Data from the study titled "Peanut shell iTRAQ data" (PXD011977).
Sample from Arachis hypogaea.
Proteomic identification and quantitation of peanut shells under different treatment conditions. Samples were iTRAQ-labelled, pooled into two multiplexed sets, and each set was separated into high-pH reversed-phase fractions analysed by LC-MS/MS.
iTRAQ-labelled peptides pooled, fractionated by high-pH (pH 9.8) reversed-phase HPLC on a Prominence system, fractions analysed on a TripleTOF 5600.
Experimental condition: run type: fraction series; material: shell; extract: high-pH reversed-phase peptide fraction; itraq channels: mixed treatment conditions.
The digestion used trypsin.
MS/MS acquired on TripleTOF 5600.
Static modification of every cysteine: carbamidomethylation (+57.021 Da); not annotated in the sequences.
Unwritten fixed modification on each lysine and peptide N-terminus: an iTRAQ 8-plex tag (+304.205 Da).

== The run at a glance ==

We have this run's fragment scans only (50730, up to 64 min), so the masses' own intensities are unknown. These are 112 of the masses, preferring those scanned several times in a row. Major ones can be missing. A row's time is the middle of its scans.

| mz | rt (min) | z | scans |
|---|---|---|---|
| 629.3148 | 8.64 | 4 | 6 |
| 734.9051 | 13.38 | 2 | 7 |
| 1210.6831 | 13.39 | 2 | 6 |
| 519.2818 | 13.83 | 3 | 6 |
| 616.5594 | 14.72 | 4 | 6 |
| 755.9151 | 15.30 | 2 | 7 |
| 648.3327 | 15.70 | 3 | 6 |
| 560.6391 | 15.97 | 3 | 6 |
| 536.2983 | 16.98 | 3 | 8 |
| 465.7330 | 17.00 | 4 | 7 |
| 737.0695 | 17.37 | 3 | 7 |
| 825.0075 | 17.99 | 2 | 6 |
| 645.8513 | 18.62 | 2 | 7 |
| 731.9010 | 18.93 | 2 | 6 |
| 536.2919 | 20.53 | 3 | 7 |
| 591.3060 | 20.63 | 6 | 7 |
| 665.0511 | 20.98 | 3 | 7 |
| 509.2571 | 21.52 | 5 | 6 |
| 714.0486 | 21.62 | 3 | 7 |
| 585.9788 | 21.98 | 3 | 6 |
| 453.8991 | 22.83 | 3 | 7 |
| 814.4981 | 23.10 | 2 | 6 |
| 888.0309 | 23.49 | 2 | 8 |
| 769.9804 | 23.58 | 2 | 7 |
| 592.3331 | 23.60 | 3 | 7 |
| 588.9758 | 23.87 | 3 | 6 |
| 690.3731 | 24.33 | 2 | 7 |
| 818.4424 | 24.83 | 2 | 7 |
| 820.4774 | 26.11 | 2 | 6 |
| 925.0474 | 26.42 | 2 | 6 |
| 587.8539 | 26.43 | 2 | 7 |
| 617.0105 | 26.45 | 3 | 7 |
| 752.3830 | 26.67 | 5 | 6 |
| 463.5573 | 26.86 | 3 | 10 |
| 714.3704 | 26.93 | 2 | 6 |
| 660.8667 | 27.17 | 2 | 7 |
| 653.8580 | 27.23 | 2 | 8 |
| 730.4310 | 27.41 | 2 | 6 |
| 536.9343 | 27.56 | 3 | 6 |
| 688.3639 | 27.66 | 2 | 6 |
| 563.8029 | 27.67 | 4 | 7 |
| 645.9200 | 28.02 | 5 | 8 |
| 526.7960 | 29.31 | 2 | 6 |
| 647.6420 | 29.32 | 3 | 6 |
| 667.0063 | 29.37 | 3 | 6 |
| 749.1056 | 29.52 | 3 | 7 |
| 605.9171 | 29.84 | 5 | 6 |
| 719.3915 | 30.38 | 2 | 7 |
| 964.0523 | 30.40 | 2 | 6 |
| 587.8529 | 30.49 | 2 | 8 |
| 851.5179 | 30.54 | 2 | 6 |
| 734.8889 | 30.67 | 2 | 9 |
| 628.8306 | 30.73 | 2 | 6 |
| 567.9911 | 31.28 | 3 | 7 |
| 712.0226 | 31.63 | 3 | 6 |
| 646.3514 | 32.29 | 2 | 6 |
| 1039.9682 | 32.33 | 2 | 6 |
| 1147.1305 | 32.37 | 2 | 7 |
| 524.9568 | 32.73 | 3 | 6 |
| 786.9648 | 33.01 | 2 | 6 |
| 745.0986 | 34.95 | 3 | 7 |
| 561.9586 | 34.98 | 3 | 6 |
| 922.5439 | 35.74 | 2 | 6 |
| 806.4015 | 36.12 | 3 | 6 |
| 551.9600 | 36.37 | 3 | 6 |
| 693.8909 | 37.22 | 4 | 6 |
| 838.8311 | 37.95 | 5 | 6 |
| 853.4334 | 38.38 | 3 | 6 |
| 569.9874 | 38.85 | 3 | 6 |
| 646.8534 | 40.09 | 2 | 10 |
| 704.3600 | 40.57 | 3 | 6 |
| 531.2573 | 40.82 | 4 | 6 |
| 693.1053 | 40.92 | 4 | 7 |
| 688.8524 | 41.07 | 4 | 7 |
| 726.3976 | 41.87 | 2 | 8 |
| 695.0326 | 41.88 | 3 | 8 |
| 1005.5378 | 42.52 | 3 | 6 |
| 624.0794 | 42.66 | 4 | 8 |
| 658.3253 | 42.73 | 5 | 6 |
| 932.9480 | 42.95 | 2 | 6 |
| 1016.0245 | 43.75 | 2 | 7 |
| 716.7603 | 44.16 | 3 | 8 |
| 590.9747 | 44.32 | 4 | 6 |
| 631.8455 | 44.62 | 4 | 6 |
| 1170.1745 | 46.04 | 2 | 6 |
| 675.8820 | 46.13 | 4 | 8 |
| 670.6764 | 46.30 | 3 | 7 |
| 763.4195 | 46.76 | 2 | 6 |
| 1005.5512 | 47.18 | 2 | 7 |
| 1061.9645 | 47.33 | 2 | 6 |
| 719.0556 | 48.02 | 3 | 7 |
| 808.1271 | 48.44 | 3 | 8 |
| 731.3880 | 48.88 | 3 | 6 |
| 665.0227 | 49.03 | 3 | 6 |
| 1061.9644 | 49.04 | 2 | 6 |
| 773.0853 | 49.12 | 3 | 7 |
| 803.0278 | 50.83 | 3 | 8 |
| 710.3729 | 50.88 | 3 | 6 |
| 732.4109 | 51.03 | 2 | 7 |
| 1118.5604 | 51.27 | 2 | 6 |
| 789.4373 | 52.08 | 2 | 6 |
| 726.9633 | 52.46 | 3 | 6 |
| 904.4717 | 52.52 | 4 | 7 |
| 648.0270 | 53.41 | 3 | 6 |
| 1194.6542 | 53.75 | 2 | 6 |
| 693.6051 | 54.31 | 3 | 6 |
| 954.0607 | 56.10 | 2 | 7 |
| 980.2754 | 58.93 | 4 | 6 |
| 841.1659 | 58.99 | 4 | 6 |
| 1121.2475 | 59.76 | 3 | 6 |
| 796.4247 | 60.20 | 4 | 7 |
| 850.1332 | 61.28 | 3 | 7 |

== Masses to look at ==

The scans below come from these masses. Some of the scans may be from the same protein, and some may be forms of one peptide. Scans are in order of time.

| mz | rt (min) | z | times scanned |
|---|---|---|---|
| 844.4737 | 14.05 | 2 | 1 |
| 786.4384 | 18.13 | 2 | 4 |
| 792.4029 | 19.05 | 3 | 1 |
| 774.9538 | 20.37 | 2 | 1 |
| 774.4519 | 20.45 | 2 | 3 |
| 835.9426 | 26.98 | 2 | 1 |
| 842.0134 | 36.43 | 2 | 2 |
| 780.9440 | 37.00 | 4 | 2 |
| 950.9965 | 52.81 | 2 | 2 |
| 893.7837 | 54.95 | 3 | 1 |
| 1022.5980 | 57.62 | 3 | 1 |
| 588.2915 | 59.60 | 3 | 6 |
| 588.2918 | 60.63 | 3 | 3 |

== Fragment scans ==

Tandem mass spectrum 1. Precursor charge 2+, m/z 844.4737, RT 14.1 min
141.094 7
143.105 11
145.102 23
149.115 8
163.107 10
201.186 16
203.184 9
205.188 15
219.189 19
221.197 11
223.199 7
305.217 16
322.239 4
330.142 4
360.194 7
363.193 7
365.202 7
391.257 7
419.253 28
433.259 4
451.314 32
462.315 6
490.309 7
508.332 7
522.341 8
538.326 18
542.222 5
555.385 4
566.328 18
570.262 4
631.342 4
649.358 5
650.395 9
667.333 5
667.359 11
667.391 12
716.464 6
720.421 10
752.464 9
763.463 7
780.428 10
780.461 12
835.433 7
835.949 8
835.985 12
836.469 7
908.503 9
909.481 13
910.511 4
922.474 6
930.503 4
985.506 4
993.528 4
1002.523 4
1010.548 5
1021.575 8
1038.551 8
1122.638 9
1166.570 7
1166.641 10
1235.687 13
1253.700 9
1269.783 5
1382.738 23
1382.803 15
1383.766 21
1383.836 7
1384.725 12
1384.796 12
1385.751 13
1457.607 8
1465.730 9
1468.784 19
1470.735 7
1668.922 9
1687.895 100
First choice: NFTLEEQAK 99%
Source protein: UDP-glucose 4,6-dehydratase (Ahy_A07g037085, A0A445CHU1)
Fragment annotation: {"a1": 391.257, "b1": 419.253, "y1": 451.314, "a2": 538.326, "b2": 566.328, "b3-H2O": 649.358, "b3": 667.359, "a4": 752.464, "b4": 780.461, "parent-NH3++": 835.949, "y5": 908.503, "b5": 909.481, "a6": 1010.548, "y6": 1021.575, "b6": 1038.551, "y7": 1122.638}

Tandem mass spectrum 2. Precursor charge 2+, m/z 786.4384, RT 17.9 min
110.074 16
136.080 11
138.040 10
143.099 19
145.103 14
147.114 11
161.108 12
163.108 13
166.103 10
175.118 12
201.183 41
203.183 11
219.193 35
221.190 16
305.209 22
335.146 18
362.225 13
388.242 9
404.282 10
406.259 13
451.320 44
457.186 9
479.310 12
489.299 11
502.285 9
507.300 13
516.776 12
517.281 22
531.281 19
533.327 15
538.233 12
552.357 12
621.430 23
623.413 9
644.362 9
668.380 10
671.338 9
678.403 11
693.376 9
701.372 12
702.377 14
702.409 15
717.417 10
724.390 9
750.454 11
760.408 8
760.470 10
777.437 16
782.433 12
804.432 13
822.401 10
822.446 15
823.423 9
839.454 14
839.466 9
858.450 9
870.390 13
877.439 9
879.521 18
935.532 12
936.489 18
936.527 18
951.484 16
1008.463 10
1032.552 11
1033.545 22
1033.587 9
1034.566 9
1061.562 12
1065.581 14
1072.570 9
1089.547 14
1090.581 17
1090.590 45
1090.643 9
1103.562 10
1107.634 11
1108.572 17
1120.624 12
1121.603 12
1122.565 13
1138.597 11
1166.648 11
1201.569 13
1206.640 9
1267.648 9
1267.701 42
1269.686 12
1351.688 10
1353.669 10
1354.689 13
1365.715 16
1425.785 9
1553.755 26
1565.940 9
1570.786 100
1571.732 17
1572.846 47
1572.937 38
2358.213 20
First choice: TTWEEGLK 99%
Source protein: UDP-glucose 4,6-dehydratase (Ahy_A07g037085, A0A445CHU1)
Fragment annotation: {"b1": 406.259, "y1": 451.320, "a2": 479.310, "b2-H2O": 489.299, "b2": 507.300, "y3": 621.430, "b3": 693.376, "y4": 750.454, "parent-H2O++": 777.437, "b4-H2O": 804.432, "b4": 822.446, "y5": 879.521, "b5": 951.484, "y6": 1065.581, "b7-H2O": 1103.562, "y7": 1166.648}

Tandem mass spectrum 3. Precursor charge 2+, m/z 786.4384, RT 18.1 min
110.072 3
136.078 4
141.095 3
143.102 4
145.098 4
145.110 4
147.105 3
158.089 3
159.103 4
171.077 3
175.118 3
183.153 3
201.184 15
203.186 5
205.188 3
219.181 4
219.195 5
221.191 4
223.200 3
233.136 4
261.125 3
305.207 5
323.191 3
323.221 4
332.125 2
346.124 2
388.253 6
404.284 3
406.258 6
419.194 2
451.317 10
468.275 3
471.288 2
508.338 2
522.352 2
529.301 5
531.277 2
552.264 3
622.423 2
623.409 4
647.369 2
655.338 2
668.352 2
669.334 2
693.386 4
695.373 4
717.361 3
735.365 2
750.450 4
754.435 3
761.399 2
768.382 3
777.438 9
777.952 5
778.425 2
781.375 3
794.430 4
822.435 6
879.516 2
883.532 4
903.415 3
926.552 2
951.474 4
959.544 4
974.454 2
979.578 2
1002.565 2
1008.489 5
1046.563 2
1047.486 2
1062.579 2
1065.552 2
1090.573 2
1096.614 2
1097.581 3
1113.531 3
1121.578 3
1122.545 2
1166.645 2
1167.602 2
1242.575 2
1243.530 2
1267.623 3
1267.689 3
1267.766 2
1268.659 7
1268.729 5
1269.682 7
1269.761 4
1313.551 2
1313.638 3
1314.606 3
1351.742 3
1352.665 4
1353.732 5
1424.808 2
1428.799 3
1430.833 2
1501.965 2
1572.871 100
Same precursor as scan 2 and at about the same time. Shared peaks include that scan's b1, b3, b4, b5, y1, y5 and y7.
First choice: TTWEEGLK 90%
Source protein: UDP-glucose 4,6-dehydratase (Ahy_A07g037085, A0A445CHU1)
Fragment annotation: {"b1": 406.258, "y1": 451.317, "b3": 693.386, "parent-H2O++": 777.438, "a4": 794.430, "b4": 822.435, "y5": 879.516, "b5": 951.474, "b6": 1008.489, "b7": 1121.578, "y7": 1166.645}

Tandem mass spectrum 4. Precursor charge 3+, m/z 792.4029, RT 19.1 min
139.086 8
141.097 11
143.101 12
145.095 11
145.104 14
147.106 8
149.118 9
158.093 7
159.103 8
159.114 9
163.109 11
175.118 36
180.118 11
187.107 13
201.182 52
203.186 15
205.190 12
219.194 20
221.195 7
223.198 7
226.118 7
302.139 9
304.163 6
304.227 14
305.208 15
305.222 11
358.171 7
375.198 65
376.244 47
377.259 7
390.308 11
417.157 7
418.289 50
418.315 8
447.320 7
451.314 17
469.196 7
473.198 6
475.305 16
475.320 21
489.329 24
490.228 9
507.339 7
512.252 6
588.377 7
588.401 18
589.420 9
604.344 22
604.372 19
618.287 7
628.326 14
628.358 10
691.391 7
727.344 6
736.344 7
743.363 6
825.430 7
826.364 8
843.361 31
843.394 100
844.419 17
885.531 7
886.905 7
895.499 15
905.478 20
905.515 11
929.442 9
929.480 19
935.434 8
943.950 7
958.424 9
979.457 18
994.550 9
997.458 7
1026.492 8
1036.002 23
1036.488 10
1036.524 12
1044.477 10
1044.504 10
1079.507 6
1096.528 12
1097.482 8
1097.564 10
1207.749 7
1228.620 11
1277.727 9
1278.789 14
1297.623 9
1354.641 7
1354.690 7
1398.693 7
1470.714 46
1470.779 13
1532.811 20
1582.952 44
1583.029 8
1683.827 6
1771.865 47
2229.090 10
First choice: LAN(deam)SVDVGSLRDPQQDAER 95%
Source protein: quinol--cytochrome-c reductase (Ahy_B06g084479, A0A444YS04)
Fragment annotation: {"y1-NH3": 158.093, "y1": 175.118, "y2": 304.163, "y3-NH3": 358.171, "y3": 375.198, "a1": 390.308, "b1": 418.289, "y4-NH3": 473.198, "b2": 489.329, "y4": 490.228, "b3": 604.372, "y5": 618.287, "b4": 691.391, "y13-NH3++": 727.344, "y7-NH3": 826.364, "y7": 843.394, "b6": 905.478, "y17-NH3++": 935.434, "y17++": 943.950, "y8": 958.424, "y18++": 979.457, "b17++": 1036.524, "y9-H2O": 1096.528, "y9-NH3": 1097.482, "y11-NH3": 1297.623, "y12-NH3": 1354.641, "y13": 1470.714, "b12": 1532.811, "y16": 1771.865}

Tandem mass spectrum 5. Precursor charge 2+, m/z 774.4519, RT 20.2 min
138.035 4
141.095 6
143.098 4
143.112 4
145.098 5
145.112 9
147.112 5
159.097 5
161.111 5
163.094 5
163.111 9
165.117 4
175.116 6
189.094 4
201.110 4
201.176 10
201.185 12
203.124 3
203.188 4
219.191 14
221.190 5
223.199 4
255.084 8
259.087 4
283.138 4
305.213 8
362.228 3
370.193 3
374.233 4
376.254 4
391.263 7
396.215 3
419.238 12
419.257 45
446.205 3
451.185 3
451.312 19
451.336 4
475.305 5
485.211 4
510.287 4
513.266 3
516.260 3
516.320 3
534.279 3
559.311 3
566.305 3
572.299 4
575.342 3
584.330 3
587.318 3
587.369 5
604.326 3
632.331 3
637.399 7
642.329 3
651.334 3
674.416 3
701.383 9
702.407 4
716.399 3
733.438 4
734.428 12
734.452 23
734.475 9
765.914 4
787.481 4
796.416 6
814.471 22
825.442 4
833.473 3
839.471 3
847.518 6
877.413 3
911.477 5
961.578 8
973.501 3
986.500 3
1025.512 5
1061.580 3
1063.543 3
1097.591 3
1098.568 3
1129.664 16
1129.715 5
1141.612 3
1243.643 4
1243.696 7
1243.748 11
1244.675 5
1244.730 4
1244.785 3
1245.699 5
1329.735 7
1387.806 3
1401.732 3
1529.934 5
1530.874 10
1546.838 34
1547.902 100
First choice: NPANLPWK 99%
Source protein: Glyceraldehyde-3-phosphate dehydrogenase (F8UX79)
Fragment annotation: {"int. PAN": 283.138, "intact tag": 305.213, "a1": 391.263, "b1": 419.257, "y1": 451.312, "y2": 637.399, "b4": 701.383, "y3": 734.452, "b5": 814.471, "y4": 847.518, "y5": 961.578, "b7": 1097.591, "y7": 1129.664, "parent": 1547.902}

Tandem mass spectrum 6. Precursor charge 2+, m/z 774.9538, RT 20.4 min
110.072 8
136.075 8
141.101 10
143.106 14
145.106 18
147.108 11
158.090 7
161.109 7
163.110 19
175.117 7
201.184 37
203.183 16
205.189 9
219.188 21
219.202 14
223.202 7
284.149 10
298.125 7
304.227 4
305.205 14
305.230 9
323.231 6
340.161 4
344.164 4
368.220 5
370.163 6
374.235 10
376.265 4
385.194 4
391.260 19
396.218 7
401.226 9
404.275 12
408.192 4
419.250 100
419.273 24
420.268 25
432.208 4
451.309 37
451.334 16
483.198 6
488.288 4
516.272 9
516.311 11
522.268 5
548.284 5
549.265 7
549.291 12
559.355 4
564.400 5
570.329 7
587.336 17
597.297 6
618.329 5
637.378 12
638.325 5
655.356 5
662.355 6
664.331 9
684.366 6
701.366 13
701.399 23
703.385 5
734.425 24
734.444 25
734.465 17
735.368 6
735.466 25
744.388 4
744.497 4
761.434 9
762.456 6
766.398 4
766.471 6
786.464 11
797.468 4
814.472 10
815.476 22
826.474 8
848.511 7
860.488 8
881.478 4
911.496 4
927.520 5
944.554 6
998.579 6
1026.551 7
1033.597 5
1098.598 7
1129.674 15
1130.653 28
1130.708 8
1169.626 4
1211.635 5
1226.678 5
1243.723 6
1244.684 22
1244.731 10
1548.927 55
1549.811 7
First choice: NPANLPWK at M+1 75%
Source protein: Glyceraldehyde-3-phosphate dehydrogenase (F8UX79), if the peptide is right
Fragment annotation: {"a1": 391.260, "b1": 419.250, "b2": 516.311, "a3": 559.355, "b3-NH3": 570.329, "b3": 587.336, "b4-NH3": 684.366, "b4": 701.399, "y3": 734.444, "b5": 814.472, "b5 M+1": 815.476, "y5-NH3": 944.554, "y7": 1129.674}

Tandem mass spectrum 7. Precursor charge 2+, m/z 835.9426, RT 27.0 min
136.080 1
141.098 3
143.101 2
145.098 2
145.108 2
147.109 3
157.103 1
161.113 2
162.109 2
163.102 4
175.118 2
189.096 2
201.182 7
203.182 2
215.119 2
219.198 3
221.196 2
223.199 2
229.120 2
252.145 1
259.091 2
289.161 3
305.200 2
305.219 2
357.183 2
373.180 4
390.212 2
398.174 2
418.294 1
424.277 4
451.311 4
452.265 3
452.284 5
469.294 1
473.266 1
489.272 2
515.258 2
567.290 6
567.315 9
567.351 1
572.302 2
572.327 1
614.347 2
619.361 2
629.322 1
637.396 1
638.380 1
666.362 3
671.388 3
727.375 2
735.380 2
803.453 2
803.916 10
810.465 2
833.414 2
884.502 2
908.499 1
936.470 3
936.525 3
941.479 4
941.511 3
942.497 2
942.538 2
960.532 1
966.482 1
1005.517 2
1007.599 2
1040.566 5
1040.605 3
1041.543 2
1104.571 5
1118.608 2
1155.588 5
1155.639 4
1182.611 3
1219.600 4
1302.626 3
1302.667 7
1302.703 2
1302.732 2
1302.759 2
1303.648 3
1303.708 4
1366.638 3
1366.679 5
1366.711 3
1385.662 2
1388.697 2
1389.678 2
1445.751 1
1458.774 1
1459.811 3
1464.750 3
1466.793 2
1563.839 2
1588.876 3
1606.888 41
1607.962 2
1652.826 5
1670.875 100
First choice: FDVGNVVM(ox)VTGGR 90%
Source protein: 40S ribosomal protein S4 (Ahy_B09g098635, A0A444XRT3)
Fragment annotation: {"y1": 175.118, "y3": 289.161, "y4-NH3": 373.180, "y4": 390.212, "b1": 452.284, "y5": 489.272, "b2": 567.315, "a3": 638.380, "y7": 735.380, "b6": 936.525, "y10-CH4SO": 941.511, "y10": 1005.517, "y11": 1104.571, "b8-CH4SO": 1118.608, "b8": 1182.611, "y12": 1219.600, "parent": 1670.875}

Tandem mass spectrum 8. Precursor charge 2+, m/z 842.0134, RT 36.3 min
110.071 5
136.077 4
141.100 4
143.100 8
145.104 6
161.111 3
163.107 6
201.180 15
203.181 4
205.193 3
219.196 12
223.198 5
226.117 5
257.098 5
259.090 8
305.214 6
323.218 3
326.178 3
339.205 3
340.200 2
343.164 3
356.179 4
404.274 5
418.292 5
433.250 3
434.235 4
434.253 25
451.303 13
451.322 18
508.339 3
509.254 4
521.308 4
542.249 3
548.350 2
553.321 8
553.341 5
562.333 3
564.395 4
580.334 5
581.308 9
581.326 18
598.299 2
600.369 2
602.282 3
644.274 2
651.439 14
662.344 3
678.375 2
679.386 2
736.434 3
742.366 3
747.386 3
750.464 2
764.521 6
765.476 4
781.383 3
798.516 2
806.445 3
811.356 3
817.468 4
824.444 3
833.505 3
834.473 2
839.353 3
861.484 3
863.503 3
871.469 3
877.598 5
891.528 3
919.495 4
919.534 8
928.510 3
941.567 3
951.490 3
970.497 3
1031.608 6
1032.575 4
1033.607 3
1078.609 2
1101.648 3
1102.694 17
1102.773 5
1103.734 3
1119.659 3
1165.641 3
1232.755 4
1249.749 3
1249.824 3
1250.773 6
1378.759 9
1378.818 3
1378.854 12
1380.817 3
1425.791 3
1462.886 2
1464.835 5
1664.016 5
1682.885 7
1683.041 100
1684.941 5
First choice: EFPQLLSIK 99%
Source protein: a variant or close relative of UDP-glucose 4,6-dehydratase (Ahy_A07g037085, A0A445CHU1)
Fragment annotation: {"intact tag": 305.214, "int. PQL": 339.205, "b1": 434.253, "y1": 451.322, "a2": 553.321, "y2": 564.395, "b2": 581.326, "y3": 651.439, "b3": 678.375, "y4": 764.521, "b4": 806.445, "parent-NH3++": 833.505, "y5": 877.598, "a5": 891.528, "b5": 919.534, "y7": 1102.694, "y8-NH3": 1232.755, "parent": 1683.041}

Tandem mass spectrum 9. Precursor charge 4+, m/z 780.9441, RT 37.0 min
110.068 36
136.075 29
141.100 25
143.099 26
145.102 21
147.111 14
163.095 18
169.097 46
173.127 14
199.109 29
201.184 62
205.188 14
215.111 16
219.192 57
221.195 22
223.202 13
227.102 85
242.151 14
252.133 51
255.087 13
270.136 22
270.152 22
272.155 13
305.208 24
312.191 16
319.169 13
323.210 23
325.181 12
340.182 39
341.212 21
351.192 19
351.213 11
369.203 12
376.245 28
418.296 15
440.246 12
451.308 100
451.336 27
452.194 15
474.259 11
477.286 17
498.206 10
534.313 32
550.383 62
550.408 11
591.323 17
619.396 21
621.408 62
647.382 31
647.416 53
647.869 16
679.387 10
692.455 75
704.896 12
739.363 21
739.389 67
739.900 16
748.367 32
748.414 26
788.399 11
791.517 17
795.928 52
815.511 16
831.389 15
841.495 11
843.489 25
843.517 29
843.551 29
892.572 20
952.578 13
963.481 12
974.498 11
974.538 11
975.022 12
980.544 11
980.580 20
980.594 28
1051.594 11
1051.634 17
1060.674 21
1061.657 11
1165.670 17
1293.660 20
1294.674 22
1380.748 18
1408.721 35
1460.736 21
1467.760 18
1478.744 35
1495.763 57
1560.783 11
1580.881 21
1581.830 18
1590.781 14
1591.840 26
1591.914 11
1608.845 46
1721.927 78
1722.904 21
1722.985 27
First choice: ATGLPVHANENSIIPEIPATVAAVK 99%
Source protein: quinol--cytochrome-c reductase (Ahy_B06g084479, A0A444YS04)
Fragment annotation: {"Imm-H": 110.068, "intact tag": 305.208, "int. IPE": 340.182, "b1": 376.245, "int. PATVA": 440.246, "y1": 451.308, "b2": 477.286, "b3": 534.313, "y2": 550.383, "y3": 621.408, "b10++": 647.869, "y4": 692.455, "b12-H2O++": 739.389, "y5": 791.517, "b13-H2O++": 795.928, "b6": 843.517, "y6": 892.572, "a7": 952.578, "b16++": 974.538, "b7": 980.580, "b8": 1051.634, "y8": 1060.674, "b9": 1165.670, "b10": 1294.674, "a11": 1380.748, "b11": 1408.721, "b12-NH3": 1478.744, "b12": 1495.763, "b13-NH3": 1591.840, "b13": 1608.845, "b14": 1721.927}

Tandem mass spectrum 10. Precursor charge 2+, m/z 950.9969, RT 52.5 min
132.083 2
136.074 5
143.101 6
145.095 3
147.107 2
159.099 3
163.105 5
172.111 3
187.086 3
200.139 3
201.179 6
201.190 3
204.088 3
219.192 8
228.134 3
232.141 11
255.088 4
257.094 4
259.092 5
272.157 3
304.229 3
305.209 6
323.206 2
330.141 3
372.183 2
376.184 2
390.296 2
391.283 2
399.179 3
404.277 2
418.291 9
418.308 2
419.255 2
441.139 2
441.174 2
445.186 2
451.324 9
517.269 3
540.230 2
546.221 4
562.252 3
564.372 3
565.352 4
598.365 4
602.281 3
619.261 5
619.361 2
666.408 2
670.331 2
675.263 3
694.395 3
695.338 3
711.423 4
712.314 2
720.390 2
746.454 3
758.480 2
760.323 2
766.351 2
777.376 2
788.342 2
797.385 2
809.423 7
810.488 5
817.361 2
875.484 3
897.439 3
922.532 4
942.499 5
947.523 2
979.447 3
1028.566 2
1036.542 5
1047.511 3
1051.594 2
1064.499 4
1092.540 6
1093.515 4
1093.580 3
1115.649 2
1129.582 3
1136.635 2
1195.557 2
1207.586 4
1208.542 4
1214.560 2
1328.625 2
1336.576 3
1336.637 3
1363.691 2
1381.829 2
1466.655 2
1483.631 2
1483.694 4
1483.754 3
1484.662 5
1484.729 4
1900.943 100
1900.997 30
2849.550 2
First choice: LFEDLNVFGNTDGR 99%
Source protein: VHS domain-containing protein (Ahy_B04g071339, A0A444ZKI5)
Fragment annotation: {"y2": 232.141, "intact tag": 305.209, "y3-NH3": 330.141, "a1": 390.296, "b1": 418.291, "y5": 562.252, "a3": 666.408, "b3": 694.395, "y7": 766.351, "b4": 809.423, "b5": 922.532, "y9": 979.447, "b6": 1036.542, "y10": 1092.540, "y11": 1207.586, "y12": 1336.637, "y13-NH3": 1466.655, "y13": 1483.694}

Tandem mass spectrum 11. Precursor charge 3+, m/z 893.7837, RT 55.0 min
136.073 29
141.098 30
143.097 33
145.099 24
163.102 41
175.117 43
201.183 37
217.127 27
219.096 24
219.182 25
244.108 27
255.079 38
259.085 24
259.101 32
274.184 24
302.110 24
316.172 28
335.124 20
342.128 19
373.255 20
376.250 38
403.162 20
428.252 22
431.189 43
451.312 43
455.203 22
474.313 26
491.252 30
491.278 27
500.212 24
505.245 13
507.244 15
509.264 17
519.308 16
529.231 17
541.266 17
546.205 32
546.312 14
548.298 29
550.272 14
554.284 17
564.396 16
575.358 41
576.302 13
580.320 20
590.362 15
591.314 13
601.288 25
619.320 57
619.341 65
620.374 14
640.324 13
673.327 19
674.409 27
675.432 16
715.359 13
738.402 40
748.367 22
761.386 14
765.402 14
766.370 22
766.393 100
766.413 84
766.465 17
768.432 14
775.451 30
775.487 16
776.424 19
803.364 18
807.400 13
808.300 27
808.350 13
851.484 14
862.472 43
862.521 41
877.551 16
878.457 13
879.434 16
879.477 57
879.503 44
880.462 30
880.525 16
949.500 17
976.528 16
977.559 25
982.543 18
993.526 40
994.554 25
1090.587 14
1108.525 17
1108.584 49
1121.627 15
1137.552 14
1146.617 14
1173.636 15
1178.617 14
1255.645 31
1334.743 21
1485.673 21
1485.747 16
First choice: ADGAFIPFADDFDMSTVTTVVR 99%
Source protein: Uncharacterized protein (Ahy_B01g051674, A0A445AMH9)
Fragment annotation: {"y1": 175.117, "y2": 274.184, "y3": 373.255, "b1": 376.250, "int. PFAD": 431.189, "b2": 491.278, "b3": 548.298, "y5": 575.358, "y11-H2O++": 619.320, "b4": 619.341, "y6": 674.409, "b5": 766.413, "b6": 879.477, "b7": 976.528, "y9": 993.526, "y10": 1108.584, "y11": 1255.645, "y13": 1485.673}

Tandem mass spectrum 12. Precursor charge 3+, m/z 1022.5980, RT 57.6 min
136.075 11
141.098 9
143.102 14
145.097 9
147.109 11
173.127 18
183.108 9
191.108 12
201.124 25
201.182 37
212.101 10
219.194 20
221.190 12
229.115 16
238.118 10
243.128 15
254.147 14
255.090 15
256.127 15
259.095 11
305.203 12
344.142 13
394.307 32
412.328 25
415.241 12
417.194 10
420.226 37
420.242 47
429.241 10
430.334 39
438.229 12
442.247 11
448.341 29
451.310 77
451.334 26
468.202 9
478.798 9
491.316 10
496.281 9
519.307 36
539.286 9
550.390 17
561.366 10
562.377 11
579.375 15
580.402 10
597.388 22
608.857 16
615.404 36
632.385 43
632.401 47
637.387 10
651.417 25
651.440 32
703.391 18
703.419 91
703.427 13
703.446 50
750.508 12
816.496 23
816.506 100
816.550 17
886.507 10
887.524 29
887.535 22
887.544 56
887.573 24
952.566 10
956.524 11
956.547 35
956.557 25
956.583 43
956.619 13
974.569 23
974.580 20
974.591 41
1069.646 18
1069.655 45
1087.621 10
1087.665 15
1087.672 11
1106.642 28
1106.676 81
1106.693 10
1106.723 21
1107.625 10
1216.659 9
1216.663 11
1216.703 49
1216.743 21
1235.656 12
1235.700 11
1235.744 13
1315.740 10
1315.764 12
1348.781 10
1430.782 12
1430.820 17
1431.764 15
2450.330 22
First choice: DVLALASLEVDLSSIEPGTTVTVK 99%
Source protein: quinol--cytochrome-c reductase (Ahy_B06g084479, A0A444YS04)
Fragment annotation: {"int. PGT-H2O": 238.118, "int. PGT": 256.127, "int. EVD": 344.142, "int. SSIE": 417.194, "b1": 420.242, "y1": 451.310, "a2": 491.316, "b2": 519.307, "y2": 550.390, "b3": 632.385, "y3": 651.440, "b4": 703.427, "y4": 750.508, "b5": 816.506, "b6": 887.544, "b7-H2O": 956.583, "b7": 974.580, "b8-H2O": 1069.655, "b8": 1087.665, "y8": 1106.676, "b9": 1216.703, "y9": 1235.700, "b10": 1315.764, "y10": 1348.781, "b11": 1430.820}

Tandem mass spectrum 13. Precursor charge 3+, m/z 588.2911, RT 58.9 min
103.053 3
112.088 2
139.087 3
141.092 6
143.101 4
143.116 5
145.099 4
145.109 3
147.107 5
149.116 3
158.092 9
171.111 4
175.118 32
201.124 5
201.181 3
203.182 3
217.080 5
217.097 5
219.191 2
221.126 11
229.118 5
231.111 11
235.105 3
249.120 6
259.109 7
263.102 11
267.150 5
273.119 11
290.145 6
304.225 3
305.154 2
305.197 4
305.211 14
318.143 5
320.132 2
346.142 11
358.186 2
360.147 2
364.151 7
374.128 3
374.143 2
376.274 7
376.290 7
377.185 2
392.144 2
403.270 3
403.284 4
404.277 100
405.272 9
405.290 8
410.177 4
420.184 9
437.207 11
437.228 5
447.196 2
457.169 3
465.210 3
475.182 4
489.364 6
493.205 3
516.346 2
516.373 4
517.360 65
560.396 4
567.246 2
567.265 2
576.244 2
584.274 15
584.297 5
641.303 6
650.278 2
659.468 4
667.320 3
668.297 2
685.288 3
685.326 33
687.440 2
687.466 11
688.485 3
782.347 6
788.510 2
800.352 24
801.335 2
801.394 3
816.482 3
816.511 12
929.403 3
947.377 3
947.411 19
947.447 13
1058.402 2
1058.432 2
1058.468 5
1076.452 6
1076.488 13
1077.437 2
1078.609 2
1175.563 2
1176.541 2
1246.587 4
First choice: not identified

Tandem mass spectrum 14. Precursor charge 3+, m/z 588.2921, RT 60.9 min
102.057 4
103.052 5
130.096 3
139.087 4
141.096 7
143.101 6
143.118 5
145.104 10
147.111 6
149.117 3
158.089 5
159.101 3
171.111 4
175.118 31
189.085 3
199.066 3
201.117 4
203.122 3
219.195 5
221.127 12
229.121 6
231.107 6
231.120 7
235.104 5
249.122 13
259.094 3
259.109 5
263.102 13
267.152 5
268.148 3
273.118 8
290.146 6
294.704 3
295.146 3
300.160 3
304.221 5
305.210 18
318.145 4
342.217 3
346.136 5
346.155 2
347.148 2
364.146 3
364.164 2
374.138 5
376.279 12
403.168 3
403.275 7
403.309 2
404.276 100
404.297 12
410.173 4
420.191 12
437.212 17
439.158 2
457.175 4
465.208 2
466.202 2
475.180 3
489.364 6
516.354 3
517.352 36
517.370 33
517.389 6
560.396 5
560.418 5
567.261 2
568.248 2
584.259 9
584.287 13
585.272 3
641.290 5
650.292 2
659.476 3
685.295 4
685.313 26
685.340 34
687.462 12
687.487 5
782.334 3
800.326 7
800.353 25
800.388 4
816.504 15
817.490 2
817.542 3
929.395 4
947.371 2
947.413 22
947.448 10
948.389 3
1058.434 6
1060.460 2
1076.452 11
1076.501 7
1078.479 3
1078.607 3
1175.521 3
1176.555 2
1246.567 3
First choice: LGLVQWGEDNGDR 30%
Source protein: ENTH domain-containing protein (Ahy_A04g017160, A0A445DA83), if the peptide is right
Fragment annotation: {"Imm-E": 102.057, "y1-NH3": 158.089, "y1": 175.118, "y4++": 231.107, "y2-NH3": 273.118, "y2": 290.146, "a3": 560.418, "a4": 659.476, "b4": 687.462, "y8": 948.389, "y9-H2O": 1058.434, "y9": 1076.452, "y10": 1175.521}

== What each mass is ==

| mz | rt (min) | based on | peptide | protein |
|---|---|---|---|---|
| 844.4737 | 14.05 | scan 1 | NFTLEEQAK | UDP-glucose 4,6-dehydratase (A0A445CHU1) |
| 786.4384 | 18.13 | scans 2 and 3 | TTWEEGLK | UDP-glucose 4,6-dehydratase (A0A445CHU1) |
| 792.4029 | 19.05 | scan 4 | LAN(deam)SVDVGSLRDPQQDAER | quinol--cytochrome-c reductase (A0A444YS04) |
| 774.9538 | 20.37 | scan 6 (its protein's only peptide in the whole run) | NPANLPWK at M+1 (uncertain) | Glyceraldehyde-3-phosphate dehydrogenase (F8UX79), if the peptide is right (rests on one peptide) |
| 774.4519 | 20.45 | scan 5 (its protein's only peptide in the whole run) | NPANLPWK | Glyceraldehyde-3-phosphate dehydrogenase (F8UX79) (rests on one peptide) |
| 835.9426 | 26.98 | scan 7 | FDVGNVVM(ox)VTGGR | 40S ribosomal protein S4 (A0A444XRT3) |
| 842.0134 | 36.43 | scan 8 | EFPQLLSIK | a variant or close relative of UDP-glucose 4,6-dehydratase (A0A445CHU1) |
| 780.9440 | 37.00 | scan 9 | ATGLPVHANENSIIPEIPATVAAVK | quinol--cytochrome-c reductase (A0A444YS04) |
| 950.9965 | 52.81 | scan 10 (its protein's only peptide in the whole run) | LFEDLNVFGNTDGR | VHS domain-containing protein (A0A444ZKI5) (rests on one peptide) |
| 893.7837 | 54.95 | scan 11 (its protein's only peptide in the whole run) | ADGAFIPFADDFDMSTVTTVVR | Uncharacterized protein (A0A445AMH9) (rests on one peptide) |
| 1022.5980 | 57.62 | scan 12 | DVLALASLEVDLSSIEPGTTVTVK | quinol--cytochrome-c reductase (A0A444YS04) |
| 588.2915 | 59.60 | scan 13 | unknown | - |
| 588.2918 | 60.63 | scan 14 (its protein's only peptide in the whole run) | LGLVQWGEDNGDR (only a guess) | ENTH domain-containing protein (A0A445DA83), if the peptide is right (rests on one peptide) |

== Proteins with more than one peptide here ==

- Scans 1, 2, 3 and 8: 3 peptides of UDP-glucose 4,6-dehydratase (Ahy_A07g037085, A0A445CHU1) or of its close relatives.
- Scans 4, 9 and 12: 3 peptides of quinol--cytochrome-c reductase (Ahy_B06g084479, A0A444YS04). These scans cover residues 112-136, 194-217 and 235-253 of its 323 residues.